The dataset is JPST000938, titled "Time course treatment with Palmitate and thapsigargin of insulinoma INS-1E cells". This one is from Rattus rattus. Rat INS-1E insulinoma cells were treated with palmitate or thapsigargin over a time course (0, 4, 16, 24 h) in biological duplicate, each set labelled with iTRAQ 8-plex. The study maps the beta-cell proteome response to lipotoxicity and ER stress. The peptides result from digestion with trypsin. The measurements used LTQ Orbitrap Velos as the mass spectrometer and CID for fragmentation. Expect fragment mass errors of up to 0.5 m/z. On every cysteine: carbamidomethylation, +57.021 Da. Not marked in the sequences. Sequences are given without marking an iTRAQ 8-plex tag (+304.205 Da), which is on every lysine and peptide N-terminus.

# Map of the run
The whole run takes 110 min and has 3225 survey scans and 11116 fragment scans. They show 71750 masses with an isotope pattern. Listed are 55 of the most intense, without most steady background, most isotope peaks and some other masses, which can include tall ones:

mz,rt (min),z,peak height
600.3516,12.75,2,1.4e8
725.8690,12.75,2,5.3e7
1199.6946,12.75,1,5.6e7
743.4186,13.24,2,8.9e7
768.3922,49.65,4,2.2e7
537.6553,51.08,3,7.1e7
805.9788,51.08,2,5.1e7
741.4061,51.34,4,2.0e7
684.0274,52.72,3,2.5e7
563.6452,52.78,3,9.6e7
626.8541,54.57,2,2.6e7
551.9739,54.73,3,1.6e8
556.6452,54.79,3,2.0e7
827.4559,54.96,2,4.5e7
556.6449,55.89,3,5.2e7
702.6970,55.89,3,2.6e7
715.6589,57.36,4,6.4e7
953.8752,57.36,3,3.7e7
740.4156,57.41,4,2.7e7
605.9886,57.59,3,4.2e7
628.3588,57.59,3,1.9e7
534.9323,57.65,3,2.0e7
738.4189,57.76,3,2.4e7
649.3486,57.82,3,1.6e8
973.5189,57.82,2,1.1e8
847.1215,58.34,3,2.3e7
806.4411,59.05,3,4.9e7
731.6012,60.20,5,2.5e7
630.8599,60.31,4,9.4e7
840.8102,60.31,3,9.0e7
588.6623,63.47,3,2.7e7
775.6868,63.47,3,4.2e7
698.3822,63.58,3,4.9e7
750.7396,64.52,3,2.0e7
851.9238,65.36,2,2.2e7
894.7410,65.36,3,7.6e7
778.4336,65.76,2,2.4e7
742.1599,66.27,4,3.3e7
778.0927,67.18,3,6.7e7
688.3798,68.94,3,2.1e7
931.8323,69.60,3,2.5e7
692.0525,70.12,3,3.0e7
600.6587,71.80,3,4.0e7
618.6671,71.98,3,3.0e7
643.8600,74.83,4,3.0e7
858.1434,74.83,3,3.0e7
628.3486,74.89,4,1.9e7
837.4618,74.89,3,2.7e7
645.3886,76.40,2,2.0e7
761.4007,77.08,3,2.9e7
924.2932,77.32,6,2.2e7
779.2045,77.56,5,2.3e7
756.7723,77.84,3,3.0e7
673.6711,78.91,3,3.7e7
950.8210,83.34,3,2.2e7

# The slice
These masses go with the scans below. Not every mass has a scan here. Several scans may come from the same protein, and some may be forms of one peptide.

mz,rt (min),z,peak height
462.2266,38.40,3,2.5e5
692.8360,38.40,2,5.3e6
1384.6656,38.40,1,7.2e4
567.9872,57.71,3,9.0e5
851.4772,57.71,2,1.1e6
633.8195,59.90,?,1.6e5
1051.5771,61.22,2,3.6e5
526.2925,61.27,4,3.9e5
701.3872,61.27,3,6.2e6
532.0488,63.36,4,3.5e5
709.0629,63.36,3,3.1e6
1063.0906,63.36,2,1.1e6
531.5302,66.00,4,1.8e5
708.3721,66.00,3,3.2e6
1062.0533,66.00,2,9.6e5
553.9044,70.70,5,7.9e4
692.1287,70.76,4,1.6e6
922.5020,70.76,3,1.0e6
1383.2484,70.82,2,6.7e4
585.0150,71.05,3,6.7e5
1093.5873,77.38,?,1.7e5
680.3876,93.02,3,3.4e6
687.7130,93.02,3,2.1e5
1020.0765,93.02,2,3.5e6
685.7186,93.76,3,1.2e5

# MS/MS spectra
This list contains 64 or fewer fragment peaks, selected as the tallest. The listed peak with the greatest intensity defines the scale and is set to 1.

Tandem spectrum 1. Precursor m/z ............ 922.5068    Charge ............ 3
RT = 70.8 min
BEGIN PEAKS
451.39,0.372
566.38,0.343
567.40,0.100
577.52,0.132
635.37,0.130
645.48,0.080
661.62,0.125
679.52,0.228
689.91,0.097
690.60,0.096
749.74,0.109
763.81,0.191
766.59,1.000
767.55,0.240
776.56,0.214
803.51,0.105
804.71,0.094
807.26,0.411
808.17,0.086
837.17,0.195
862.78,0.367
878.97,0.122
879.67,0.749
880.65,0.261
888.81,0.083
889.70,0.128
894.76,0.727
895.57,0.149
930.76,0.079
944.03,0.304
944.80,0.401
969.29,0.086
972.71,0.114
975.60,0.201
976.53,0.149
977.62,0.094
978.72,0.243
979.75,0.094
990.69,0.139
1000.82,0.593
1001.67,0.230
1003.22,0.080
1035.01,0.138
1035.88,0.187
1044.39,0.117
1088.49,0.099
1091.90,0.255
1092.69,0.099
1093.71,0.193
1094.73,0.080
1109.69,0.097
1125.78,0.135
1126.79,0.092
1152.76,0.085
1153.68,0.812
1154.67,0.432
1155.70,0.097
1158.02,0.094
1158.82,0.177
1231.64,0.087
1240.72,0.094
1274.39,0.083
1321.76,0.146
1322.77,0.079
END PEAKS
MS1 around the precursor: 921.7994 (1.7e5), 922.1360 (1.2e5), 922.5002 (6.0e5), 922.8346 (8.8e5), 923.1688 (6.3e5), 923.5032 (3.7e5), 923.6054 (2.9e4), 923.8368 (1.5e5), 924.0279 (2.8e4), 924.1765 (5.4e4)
Identified fragments:
* 451.39 = y1 +K
* 566.38 = y2 +D
* 679.52 = y3 +I
* 766.59 = y4 +S
* 879.67 = y5 +I
* 978.72 = y6 +V
* 1093.71 = y7 +D
* 1240.72 = y8 +M[Oxidation]
* 807.26 = y12(2+)
* 888.81 = y13(2+) +Y
* 776.56 = b4
* 889.70 = b5 +I
* 990.69 = b6 +T
* 1153.68 = b7 +Y
* 577.52 = b7(2+)
* 1321.76 = b9 +PA
* 689.91 = b10(2+) +G
* 763.81 = b11(2+) +F
* 837.17 = b12(2+) +M[Oxidation]
* 894.76 = b13(2+) +D
* 944.03 = b14(2+) +V
* 1000.82 = b15(2+) +I
* 1125.78 = a7
* 661.62 = b9(2+) or b3
* 1044.39 = b16(2+) or y16-18(2+)
* 567.40 = y2 isotope
* 767.55 = y4 isotope
* 880.65 = y5 isotope
* 979.75 = y6 isotope
* 1094.73 = y7 isotope
* 1154.67 = b7 isotope
* 1322.77 = b9 isotope
First choice: VRTDITYPAGFM[Oxidation]DVISIDK
Match confidence: 0.99

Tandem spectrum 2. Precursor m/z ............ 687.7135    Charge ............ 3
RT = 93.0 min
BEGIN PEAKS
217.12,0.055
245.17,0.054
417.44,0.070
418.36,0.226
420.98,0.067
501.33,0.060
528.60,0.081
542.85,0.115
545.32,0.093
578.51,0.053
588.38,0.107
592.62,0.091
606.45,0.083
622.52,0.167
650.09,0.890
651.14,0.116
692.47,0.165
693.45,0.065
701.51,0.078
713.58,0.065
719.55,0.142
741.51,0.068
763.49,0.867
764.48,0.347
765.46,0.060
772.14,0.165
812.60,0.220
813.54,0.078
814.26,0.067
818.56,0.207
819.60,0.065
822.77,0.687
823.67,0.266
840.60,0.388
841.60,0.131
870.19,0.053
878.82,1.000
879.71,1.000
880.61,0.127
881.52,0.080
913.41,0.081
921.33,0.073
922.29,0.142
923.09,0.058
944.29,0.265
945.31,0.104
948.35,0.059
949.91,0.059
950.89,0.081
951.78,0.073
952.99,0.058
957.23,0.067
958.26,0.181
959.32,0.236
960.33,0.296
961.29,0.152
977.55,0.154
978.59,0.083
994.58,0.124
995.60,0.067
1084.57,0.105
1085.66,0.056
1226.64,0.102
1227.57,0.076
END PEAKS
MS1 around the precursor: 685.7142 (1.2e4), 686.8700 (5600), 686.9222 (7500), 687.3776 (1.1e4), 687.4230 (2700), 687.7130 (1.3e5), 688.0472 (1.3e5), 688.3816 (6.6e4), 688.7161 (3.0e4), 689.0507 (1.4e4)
Identified fragments: no assignments
First choice: no confident match

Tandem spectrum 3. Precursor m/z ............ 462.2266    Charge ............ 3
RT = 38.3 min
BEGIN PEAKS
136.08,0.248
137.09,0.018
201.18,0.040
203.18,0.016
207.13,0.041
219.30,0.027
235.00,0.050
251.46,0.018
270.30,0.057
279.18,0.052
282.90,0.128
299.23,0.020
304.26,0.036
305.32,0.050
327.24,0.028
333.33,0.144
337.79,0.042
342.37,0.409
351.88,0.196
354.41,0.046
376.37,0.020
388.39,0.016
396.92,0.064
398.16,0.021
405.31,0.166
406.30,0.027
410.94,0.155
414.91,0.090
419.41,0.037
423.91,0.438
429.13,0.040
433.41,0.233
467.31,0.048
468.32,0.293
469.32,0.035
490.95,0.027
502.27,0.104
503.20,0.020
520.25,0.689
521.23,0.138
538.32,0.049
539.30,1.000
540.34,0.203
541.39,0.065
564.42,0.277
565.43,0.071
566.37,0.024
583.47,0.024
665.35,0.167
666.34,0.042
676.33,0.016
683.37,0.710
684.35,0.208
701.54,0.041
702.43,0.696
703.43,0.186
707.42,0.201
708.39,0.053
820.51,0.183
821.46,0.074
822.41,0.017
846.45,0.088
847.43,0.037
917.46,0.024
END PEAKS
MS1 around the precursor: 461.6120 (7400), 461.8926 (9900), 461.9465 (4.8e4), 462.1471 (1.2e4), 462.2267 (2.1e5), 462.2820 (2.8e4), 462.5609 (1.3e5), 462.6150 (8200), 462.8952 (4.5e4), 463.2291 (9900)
Identified fragments:
* 304.26 = y2 +ER
* 405.31 = y3 +T
* 520.25 = y4 +D
* 683.37 = y5 +Y
* 342.37 = y5(2+)
* 846.45 = y6 +Y
* 423.91 = y6(2+)
* 917.46 = y7 +A
* 468.32 = b1 +Y
* 539.30 = b2 +A
* 702.43 = b3 +Y
* 351.88 = b3(2+)
* 433.41 = b4(2+) +Y
* 490.95 = b5(2+) +D
* 502.27 = y4-18
* 665.35 = y5-18
* 333.33 = y5-18(2+)
* 414.91 = y6-18(2+)
* 136.08 = Y immonium
* 406.30 = y3 isotope
* 469.32 = b1 isotope
* 503.20 = y4-18 isotope
* 521.23 = y4 isotope
* 540.34 = b2 isotope
* 684.35 = y5 isotope
* 703.43 = b3 isotope
First choice: YAYYDTER
Match confidence: 0.99

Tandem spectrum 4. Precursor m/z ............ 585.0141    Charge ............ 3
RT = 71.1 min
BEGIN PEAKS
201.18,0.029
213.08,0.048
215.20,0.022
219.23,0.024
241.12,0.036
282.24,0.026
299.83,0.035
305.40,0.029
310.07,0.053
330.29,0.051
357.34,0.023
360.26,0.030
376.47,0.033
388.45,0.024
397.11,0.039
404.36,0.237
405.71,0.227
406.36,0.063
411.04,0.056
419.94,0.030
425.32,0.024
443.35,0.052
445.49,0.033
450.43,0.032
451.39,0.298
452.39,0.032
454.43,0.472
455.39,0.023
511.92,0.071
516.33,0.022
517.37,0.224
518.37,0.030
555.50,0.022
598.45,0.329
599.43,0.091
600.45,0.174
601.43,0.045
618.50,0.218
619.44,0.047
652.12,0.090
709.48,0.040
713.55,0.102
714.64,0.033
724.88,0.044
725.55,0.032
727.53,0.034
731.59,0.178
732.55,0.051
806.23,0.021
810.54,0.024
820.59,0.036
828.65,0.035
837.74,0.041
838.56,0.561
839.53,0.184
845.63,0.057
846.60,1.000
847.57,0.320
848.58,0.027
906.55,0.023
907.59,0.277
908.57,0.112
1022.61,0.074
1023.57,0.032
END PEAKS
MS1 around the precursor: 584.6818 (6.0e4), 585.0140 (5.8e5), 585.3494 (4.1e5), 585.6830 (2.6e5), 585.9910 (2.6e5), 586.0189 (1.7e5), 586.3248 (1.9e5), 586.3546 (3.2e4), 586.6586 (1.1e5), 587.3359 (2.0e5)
Identified fragments:
* 451.39 = y1 +K
* 598.45 = y2 +F
* 727.53 = y3 +E
* 810.54 = y4 +T[Dehydrated]
* 405.71 = y4(2+)
* 907.59 = y5 +P
* 454.43 = y5(2+)
* 1022.61 = y6 +D
* 511.92 = y6(2+)
* 404.36 = b1 +V
* 517.37 = b2 +L
* 618.50 = b3 +T
* 731.59 = b4 +I
* 846.60 = b5 +D
* 652.12 = b9(2+)
* 709.48 = y3-18
* 600.45 = b3-18
* 713.55 = b4-18
* 452.39 = y1 isotope
* 518.37 = b2 isotope
* 599.43 = y2 isotope
* 601.43 = b3-18 isotope
* 619.44 = b3 isotope
* 714.64 = b4-18 isotope
* 732.55 = b4 isotope
* 847.57 = b5 isotope
* 908.57 = y5 isotope
* 1023.57 = y6 isotope
First choice: VLTIDPT[Dehydrated]EFK
Match confidence: 0.75
Alternative assignments: VLTIDPTE[Dehydrated]FK [0.15]

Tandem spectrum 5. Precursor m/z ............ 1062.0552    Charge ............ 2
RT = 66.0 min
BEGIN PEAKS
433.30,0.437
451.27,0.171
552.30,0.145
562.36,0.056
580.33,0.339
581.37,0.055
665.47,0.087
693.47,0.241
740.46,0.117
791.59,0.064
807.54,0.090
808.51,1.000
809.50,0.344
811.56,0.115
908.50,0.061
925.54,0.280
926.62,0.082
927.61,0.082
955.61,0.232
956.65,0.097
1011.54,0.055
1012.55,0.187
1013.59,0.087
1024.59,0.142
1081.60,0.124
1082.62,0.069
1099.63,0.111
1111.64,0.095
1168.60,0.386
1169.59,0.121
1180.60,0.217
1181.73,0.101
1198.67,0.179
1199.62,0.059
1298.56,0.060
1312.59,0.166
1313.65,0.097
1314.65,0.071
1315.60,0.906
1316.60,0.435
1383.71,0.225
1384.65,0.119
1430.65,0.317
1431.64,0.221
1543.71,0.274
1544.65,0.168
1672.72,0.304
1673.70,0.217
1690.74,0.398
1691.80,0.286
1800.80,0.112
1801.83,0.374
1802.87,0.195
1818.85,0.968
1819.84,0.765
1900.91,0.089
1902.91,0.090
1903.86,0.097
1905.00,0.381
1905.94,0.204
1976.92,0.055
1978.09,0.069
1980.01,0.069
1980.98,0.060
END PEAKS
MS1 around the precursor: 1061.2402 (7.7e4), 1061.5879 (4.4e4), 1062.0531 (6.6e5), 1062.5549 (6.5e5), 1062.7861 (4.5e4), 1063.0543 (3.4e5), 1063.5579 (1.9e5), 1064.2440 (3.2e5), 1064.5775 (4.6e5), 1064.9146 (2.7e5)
Identified fragments:
* 451.27 = y1 +K
* 740.46 = y3 +CE
* 811.56 = y4 +A
* 925.54 = y5 +N
* 1024.59 = y6 +V
* 1111.64 = y7 +S
* 1168.60 = y8 +G
* 1315.60 = y9 +F
* 1430.65 = y10 +D
* 1690.74 = y12 +FL
* 433.30 = b1 +Q
* 693.47 = b3 +FL
* 808.51 = b4 +D
* 955.61 = b5 +F
* 1012.55 = b6 +G
* 1099.63 = b7 +S
* 1198.67 = b8 +V
* 1312.59 = b9 +N
* 1383.71 = b10 +A
* 1672.72 = b12 +CE
* 908.50 = y5-17
* 1298.56 = y9-17
* 791.59 = b4-17
* 1081.60 = b7-18
* 1180.60 = b8-18
* 552.30 = a2
* 665.47 = a3
* 580.33 = y2 or b2
* 1543.71 = y11 or b11
* 809.50 = b4 isotope
* 926.62 = y5 isotope
* 956.65 = b5 isotope
* 1013.59 = b6 isotope
* 1169.59 = y8 isotope
* 1181.73 = b8-18 isotope
* 1199.62 = b8 isotope
* 1313.65 = b9 isotope
* 1316.60 = y9 isotope
* 1384.65 = b10 isotope
* 1431.64 = y10 isotope
* 1673.70 = b12 isotope
* 1691.80 = y12 isotope
First choice: QFLDFGSVNACEK
Match confidence: 0.99

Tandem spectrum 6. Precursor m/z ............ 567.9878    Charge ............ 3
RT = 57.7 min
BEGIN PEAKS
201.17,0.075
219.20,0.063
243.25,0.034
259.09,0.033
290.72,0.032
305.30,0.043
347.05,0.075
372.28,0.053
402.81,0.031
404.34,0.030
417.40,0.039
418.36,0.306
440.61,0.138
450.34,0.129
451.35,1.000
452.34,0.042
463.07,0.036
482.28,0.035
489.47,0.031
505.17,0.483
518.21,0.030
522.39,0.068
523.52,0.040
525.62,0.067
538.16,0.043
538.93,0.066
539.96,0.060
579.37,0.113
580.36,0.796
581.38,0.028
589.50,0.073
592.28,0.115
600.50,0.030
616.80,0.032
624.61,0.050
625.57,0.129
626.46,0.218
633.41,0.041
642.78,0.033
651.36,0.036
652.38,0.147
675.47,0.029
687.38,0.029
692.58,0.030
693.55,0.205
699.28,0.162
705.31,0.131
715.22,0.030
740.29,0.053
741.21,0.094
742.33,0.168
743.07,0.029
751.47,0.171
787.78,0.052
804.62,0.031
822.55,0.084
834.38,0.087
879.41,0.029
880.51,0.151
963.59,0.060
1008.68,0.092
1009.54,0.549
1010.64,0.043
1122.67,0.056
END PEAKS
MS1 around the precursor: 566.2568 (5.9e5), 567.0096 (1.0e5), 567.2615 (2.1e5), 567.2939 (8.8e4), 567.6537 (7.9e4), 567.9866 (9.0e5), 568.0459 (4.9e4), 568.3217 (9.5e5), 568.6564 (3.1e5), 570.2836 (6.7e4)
Identified fragments:
* 451.35 = y1 +K
* 580.36 = y2 +E
* 290.72 = y2(2+)
* 693.55 = y3 +L
* 822.55 = y4 +E
* 642.78 = y8(2+)
* 418.36 = b1 +I
* 652.38 = b3 +SM[Oxidation]
* 751.47 = b4 +V
* 880.51 = b5 +E
* 440.61 = b5(2+)
* 1009.54 = b6 +E
* 505.17 = b6(2+)
* 1122.67 = b7 +L
* 626.46 = b8(2+) +E
* 675.47 = y3-18
* 452.34 = y1 isotope
* 581.38 = y2 isotope
* 1010.64 = b6 isotope
First choice: ISM[Oxidation]VEELEK
Match confidence: 0.99

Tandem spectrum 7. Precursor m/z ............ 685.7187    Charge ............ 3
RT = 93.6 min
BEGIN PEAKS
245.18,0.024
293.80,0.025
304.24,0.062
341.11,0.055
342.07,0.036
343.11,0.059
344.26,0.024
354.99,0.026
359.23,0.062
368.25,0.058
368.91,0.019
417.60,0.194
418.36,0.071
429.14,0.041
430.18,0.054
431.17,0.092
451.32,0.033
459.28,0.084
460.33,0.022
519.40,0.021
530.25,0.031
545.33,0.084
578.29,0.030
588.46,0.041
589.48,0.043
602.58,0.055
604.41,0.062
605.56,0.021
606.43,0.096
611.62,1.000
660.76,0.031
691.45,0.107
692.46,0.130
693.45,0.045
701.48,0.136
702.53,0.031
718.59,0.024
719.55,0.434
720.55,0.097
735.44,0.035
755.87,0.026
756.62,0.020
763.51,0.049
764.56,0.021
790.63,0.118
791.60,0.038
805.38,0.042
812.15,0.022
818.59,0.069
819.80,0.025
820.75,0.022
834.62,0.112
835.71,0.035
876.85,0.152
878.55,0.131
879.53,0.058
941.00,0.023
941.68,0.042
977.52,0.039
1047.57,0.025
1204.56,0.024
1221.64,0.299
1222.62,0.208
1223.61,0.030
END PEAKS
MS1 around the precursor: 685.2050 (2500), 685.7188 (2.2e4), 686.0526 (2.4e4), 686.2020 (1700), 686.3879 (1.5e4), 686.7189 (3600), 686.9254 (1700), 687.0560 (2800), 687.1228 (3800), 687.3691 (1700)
Identified fragments: no assignments
First choice: unassigned

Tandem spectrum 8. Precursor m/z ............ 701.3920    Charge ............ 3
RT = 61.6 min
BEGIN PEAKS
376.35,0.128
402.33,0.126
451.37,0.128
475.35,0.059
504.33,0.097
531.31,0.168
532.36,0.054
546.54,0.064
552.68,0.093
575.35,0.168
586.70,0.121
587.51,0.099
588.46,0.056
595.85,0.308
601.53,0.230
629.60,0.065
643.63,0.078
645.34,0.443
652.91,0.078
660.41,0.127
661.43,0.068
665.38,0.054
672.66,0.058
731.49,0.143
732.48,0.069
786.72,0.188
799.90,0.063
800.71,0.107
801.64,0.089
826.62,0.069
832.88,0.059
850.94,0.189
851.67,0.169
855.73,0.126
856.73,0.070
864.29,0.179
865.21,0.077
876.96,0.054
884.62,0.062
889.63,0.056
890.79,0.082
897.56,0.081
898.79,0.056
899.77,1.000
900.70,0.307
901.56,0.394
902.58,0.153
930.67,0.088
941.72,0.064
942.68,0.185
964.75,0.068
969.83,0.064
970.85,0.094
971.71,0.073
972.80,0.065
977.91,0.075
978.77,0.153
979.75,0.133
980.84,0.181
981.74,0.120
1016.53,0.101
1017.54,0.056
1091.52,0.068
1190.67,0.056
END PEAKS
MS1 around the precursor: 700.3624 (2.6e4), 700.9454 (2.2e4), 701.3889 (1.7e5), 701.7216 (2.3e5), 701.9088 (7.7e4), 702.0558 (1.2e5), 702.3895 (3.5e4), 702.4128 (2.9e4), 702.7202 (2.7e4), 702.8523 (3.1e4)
Identified fragments:
* 402.33 = y3 +VQR
* 531.31 = y4 +E
* 660.41 = y5 +E
* 731.49 = y6 +A
* 901.56 = y8 +GL
* 451.37 = y8(2+)
* 1016.53 = y9 +D
* 864.29 = y15(2+)
* 376.35 = b1 +A
* 504.33 = b2 +Q
* 575.35 = b3 +A
* 930.67 = b6 +LLE
* 601.53 = b8(2+) +RD
* 786.72 = b12(2+)
* 850.94 = b13(2+) +E
* 964.75 = b15(2+) +VQ
* 532.36 = y4 isotope
* 661.43 = y5 isotope
* 732.48 = y6 isotope
* 902.58 = y8 isotope
* 1017.54 = y9 isotope
First choice: AQALLERDGLAEEVQR
Match confidence: 0.90

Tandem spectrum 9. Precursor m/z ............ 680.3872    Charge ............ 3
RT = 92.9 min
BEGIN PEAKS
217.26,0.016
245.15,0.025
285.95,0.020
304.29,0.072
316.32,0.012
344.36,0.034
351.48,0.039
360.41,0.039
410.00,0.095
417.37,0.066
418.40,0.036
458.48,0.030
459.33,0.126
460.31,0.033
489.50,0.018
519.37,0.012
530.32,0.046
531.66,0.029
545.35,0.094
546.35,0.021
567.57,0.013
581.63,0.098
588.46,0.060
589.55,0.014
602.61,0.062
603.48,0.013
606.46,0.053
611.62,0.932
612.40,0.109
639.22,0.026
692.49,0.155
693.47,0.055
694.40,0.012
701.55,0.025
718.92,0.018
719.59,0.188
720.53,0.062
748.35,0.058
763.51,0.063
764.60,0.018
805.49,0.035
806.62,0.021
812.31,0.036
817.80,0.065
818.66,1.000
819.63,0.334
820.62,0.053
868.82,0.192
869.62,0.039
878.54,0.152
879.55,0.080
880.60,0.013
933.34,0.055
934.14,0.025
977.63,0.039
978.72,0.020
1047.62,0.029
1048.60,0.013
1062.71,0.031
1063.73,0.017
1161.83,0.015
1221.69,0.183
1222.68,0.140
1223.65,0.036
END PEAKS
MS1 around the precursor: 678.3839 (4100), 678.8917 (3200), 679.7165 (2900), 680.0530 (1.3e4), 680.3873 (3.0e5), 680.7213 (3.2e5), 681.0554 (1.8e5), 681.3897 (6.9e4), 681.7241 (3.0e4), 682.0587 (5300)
Identified fragments:
* 304.29 = y2 +ER
* 417.37 = y3 +L
* 545.35 = y4 +Q
* 692.49 = y5 +F
* 763.51 = y6 +A
* 878.54 = y7 +D
* 977.63 = y8 +V
* 1221.69 = y10 +PF
* 611.62 = y10(2+)
* 606.46 = b3 +LTS
* 719.59 = b4 +L
* 818.66 = b5 +V
* 410.00 = b5(2+)
* 1062.71 = b7 +PF
* 1161.83 = b8 +V
* 581.63 = b8(2+)
* 639.22 = b9(2+) +D
* 812.31 = b12(2+) +AFQ
* 868.82 = b13(2+) +L
* 933.34 = b14(2+) +E
* 588.46 = b3-18
* 701.55 = b4-18
* 546.35 = y4 isotope
* 589.55 = b3-18 isotope
* 693.47 = y5 isotope
* 720.53 = b4 isotope
* 764.60 = y6 isotope
* 819.63 = b5 isotope
* 879.55 = y7 isotope
* 978.72 = y8 isotope
* 1063.73 = b7 isotope
* 1222.68 = y10 isotope
First choice: LTSLVPFVDAFQLER
Match confidence: 0.99

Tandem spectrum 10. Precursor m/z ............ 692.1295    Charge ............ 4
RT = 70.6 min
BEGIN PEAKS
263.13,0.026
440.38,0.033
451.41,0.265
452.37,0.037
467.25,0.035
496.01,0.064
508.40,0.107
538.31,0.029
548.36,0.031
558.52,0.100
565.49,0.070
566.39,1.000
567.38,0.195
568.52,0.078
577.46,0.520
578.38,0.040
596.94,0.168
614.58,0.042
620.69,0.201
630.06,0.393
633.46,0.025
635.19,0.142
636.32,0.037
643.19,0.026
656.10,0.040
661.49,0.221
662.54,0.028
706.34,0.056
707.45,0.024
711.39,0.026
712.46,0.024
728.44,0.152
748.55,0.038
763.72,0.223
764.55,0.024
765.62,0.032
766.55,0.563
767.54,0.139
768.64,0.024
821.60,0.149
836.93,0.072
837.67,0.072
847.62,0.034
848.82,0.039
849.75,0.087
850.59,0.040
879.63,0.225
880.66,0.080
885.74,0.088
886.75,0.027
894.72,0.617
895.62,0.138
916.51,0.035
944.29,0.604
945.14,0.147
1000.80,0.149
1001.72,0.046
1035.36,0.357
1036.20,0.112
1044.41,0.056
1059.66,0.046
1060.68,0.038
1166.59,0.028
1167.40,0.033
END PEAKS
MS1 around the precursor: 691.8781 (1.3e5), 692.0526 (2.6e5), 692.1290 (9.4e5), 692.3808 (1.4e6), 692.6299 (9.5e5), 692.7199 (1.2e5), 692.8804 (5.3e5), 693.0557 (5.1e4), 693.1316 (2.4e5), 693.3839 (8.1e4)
Same neutral mass as scan 1, at another charge and at about the same time. Recurring here: scan 1's b12(2+), b13(2+), b14(2+), b15(2+), y1, y2, y4 and y5.
Identified fragments:
* 451.41 = y1 +K
* 566.39 = y2 +D
* 766.55 = y4 +SI
* 879.63 = y5 +I
* 440.38 = y5(2+)
* 496.01 = b6(2+)
* 577.46 = b7(2+) +Y
* 763.72 = b11(2+)
* 836.93 = b12(2+) +M[Oxidation]
* 894.72 = b13(2+) +D
* 944.29 = b14(2+) +V
* 1000.80 = b15(2+) +I
* 548.36 = y2-18
* 885.74 = b13-18(2+)
* 1035.36 = b16-18(2+)
* 633.46 = a3
* 661.49 = b3 or b9(2+)
* 452.37 = y1 isotope
* 567.38 = y2 isotope
* 767.54 = y4 isotope
* 880.66 = y5 isotope
First choice: VRTDITYPAGFM[Oxidation]DVISIDK
Match confidence: 0.99

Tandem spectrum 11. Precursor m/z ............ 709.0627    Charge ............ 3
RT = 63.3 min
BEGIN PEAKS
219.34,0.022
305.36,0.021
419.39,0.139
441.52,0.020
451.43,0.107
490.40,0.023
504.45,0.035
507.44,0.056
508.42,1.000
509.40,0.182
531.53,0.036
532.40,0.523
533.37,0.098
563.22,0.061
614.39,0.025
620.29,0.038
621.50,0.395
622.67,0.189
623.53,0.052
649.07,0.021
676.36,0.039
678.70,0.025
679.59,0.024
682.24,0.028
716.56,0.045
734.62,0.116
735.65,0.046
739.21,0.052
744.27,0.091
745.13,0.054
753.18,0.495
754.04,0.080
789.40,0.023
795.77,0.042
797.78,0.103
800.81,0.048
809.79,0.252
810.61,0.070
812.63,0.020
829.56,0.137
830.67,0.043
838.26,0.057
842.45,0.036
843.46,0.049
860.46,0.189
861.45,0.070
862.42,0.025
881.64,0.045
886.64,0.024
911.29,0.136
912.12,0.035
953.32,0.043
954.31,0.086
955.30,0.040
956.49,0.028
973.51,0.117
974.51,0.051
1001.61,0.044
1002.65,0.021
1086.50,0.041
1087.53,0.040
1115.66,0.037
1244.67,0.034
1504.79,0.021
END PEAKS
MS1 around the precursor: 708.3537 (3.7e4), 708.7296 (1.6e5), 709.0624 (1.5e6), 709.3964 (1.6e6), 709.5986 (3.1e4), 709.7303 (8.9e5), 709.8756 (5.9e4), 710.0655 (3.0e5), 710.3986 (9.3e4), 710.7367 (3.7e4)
Identified fragments:
* 451.43 = y1 +K
* 508.42 = y2 +G
* 621.50 = y3 +I
* 734.62 = y4 +L
* 881.64 = y5 +M[Oxidation]
* 441.52 = y5(2+)
* 649.07 = y9(2+)
* 797.78 = y12(2+) +PSL
* 419.39 = b1 +N
* 532.40 = b2 +L
* 829.56 = b5 +PSL
* 886.64 = b6 +G
* 1001.61 = b7 +D
* 1115.66 = b8 +N
* 1244.67 = b9 +E
* 1504.79 = b11 +M[Oxidation]L
* 753.18 = b11(2+)
* 809.79 = b12(2+) +I
* 490.40 = y2-18
* 812.63 = b5-17
* 744.27 = b11-18(2+)
* 504.45 = a2
* 509.40 = y2 isotope
* 533.37 = b2 isotope
* 622.67 = y3 isotope
* 735.65 = y4 isotope
* 830.67 = b5 isotope
* 1002.65 = b7 isotope
First choice: NLPSLGDNEM[Oxidation]LIGK
Match confidence: 0.99

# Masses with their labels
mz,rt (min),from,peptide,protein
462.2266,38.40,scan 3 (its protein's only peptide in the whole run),YAYYDTER,Eif3f (rests on one peptide)
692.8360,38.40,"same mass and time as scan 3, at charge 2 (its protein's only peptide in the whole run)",YAYYDTER,Eif3f (rests on one peptide)
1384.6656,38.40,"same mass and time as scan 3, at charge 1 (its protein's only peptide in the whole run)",YAYYDTER,Eif3f (rests on one peptide)
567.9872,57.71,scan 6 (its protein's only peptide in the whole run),ISM[Oxidation]VEELEK,Kars1 (rests on one peptide)
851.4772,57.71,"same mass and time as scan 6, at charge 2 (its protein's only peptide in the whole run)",ISM[Oxidation]VEELEK,Kars1 (rests on one peptide)
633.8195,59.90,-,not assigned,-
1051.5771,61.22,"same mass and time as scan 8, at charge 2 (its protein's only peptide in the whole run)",AQALLERDGLAEEVQR,Ina (rests on one peptide)
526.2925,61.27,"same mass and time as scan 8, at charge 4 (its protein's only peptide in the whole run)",AQALLERDGLAEEVQR,Ina (rests on one peptide)
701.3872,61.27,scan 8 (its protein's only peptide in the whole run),AQALLERDGLAEEVQR,Ina (rests on one peptide)
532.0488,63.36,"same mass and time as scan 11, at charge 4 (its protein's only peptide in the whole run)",NLPSLGDNEM[Oxidation]LIGK,Slc7a14 (rests on one peptide)
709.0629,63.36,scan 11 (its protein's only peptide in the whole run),NLPSLGDNEM[Oxidation]LIGK,Slc7a14 (rests on one peptide)
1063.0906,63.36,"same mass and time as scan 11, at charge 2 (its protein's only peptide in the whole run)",NLPSLGDNEM[Oxidation]LIGK,Slc7a14 (rests on one peptide)
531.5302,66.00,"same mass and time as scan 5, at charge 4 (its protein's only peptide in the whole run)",QFLDFGSVNACEK,Pdk1 (rests on one peptide)
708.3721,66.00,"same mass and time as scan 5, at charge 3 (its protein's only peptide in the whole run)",QFLDFGSVNACEK,Pdk1 (rests on one peptide)
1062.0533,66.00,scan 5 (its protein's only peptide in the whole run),QFLDFGSVNACEK,Pdk1 (rests on one peptide)
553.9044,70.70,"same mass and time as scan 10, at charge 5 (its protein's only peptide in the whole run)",VRTDITYPAGFM[Oxidation]DVISIDK,Rps4x (rests on one peptide)
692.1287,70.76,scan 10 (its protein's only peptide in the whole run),VRTDITYPAGFM[Oxidation]DVISIDK,Rps4x (rests on one peptide)
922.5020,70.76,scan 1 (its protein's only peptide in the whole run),VRTDITYPAGFM[Oxidation]DVISIDK,Rps4x (rests on one peptide)
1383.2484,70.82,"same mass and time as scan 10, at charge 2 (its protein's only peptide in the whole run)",VRTDITYPAGFM[Oxidation]DVISIDK,Rps4x (rests on one peptide)
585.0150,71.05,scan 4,VLTIDPT[Dehydrated]EFK (site uncertain),Copa
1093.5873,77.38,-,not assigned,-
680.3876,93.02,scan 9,LTSLVPFVDAFQLER,Eif3a
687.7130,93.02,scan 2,not assigned,-
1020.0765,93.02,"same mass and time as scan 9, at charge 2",LTSLVPFVDAFQLER,Eif3a
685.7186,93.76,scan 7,not assigned,-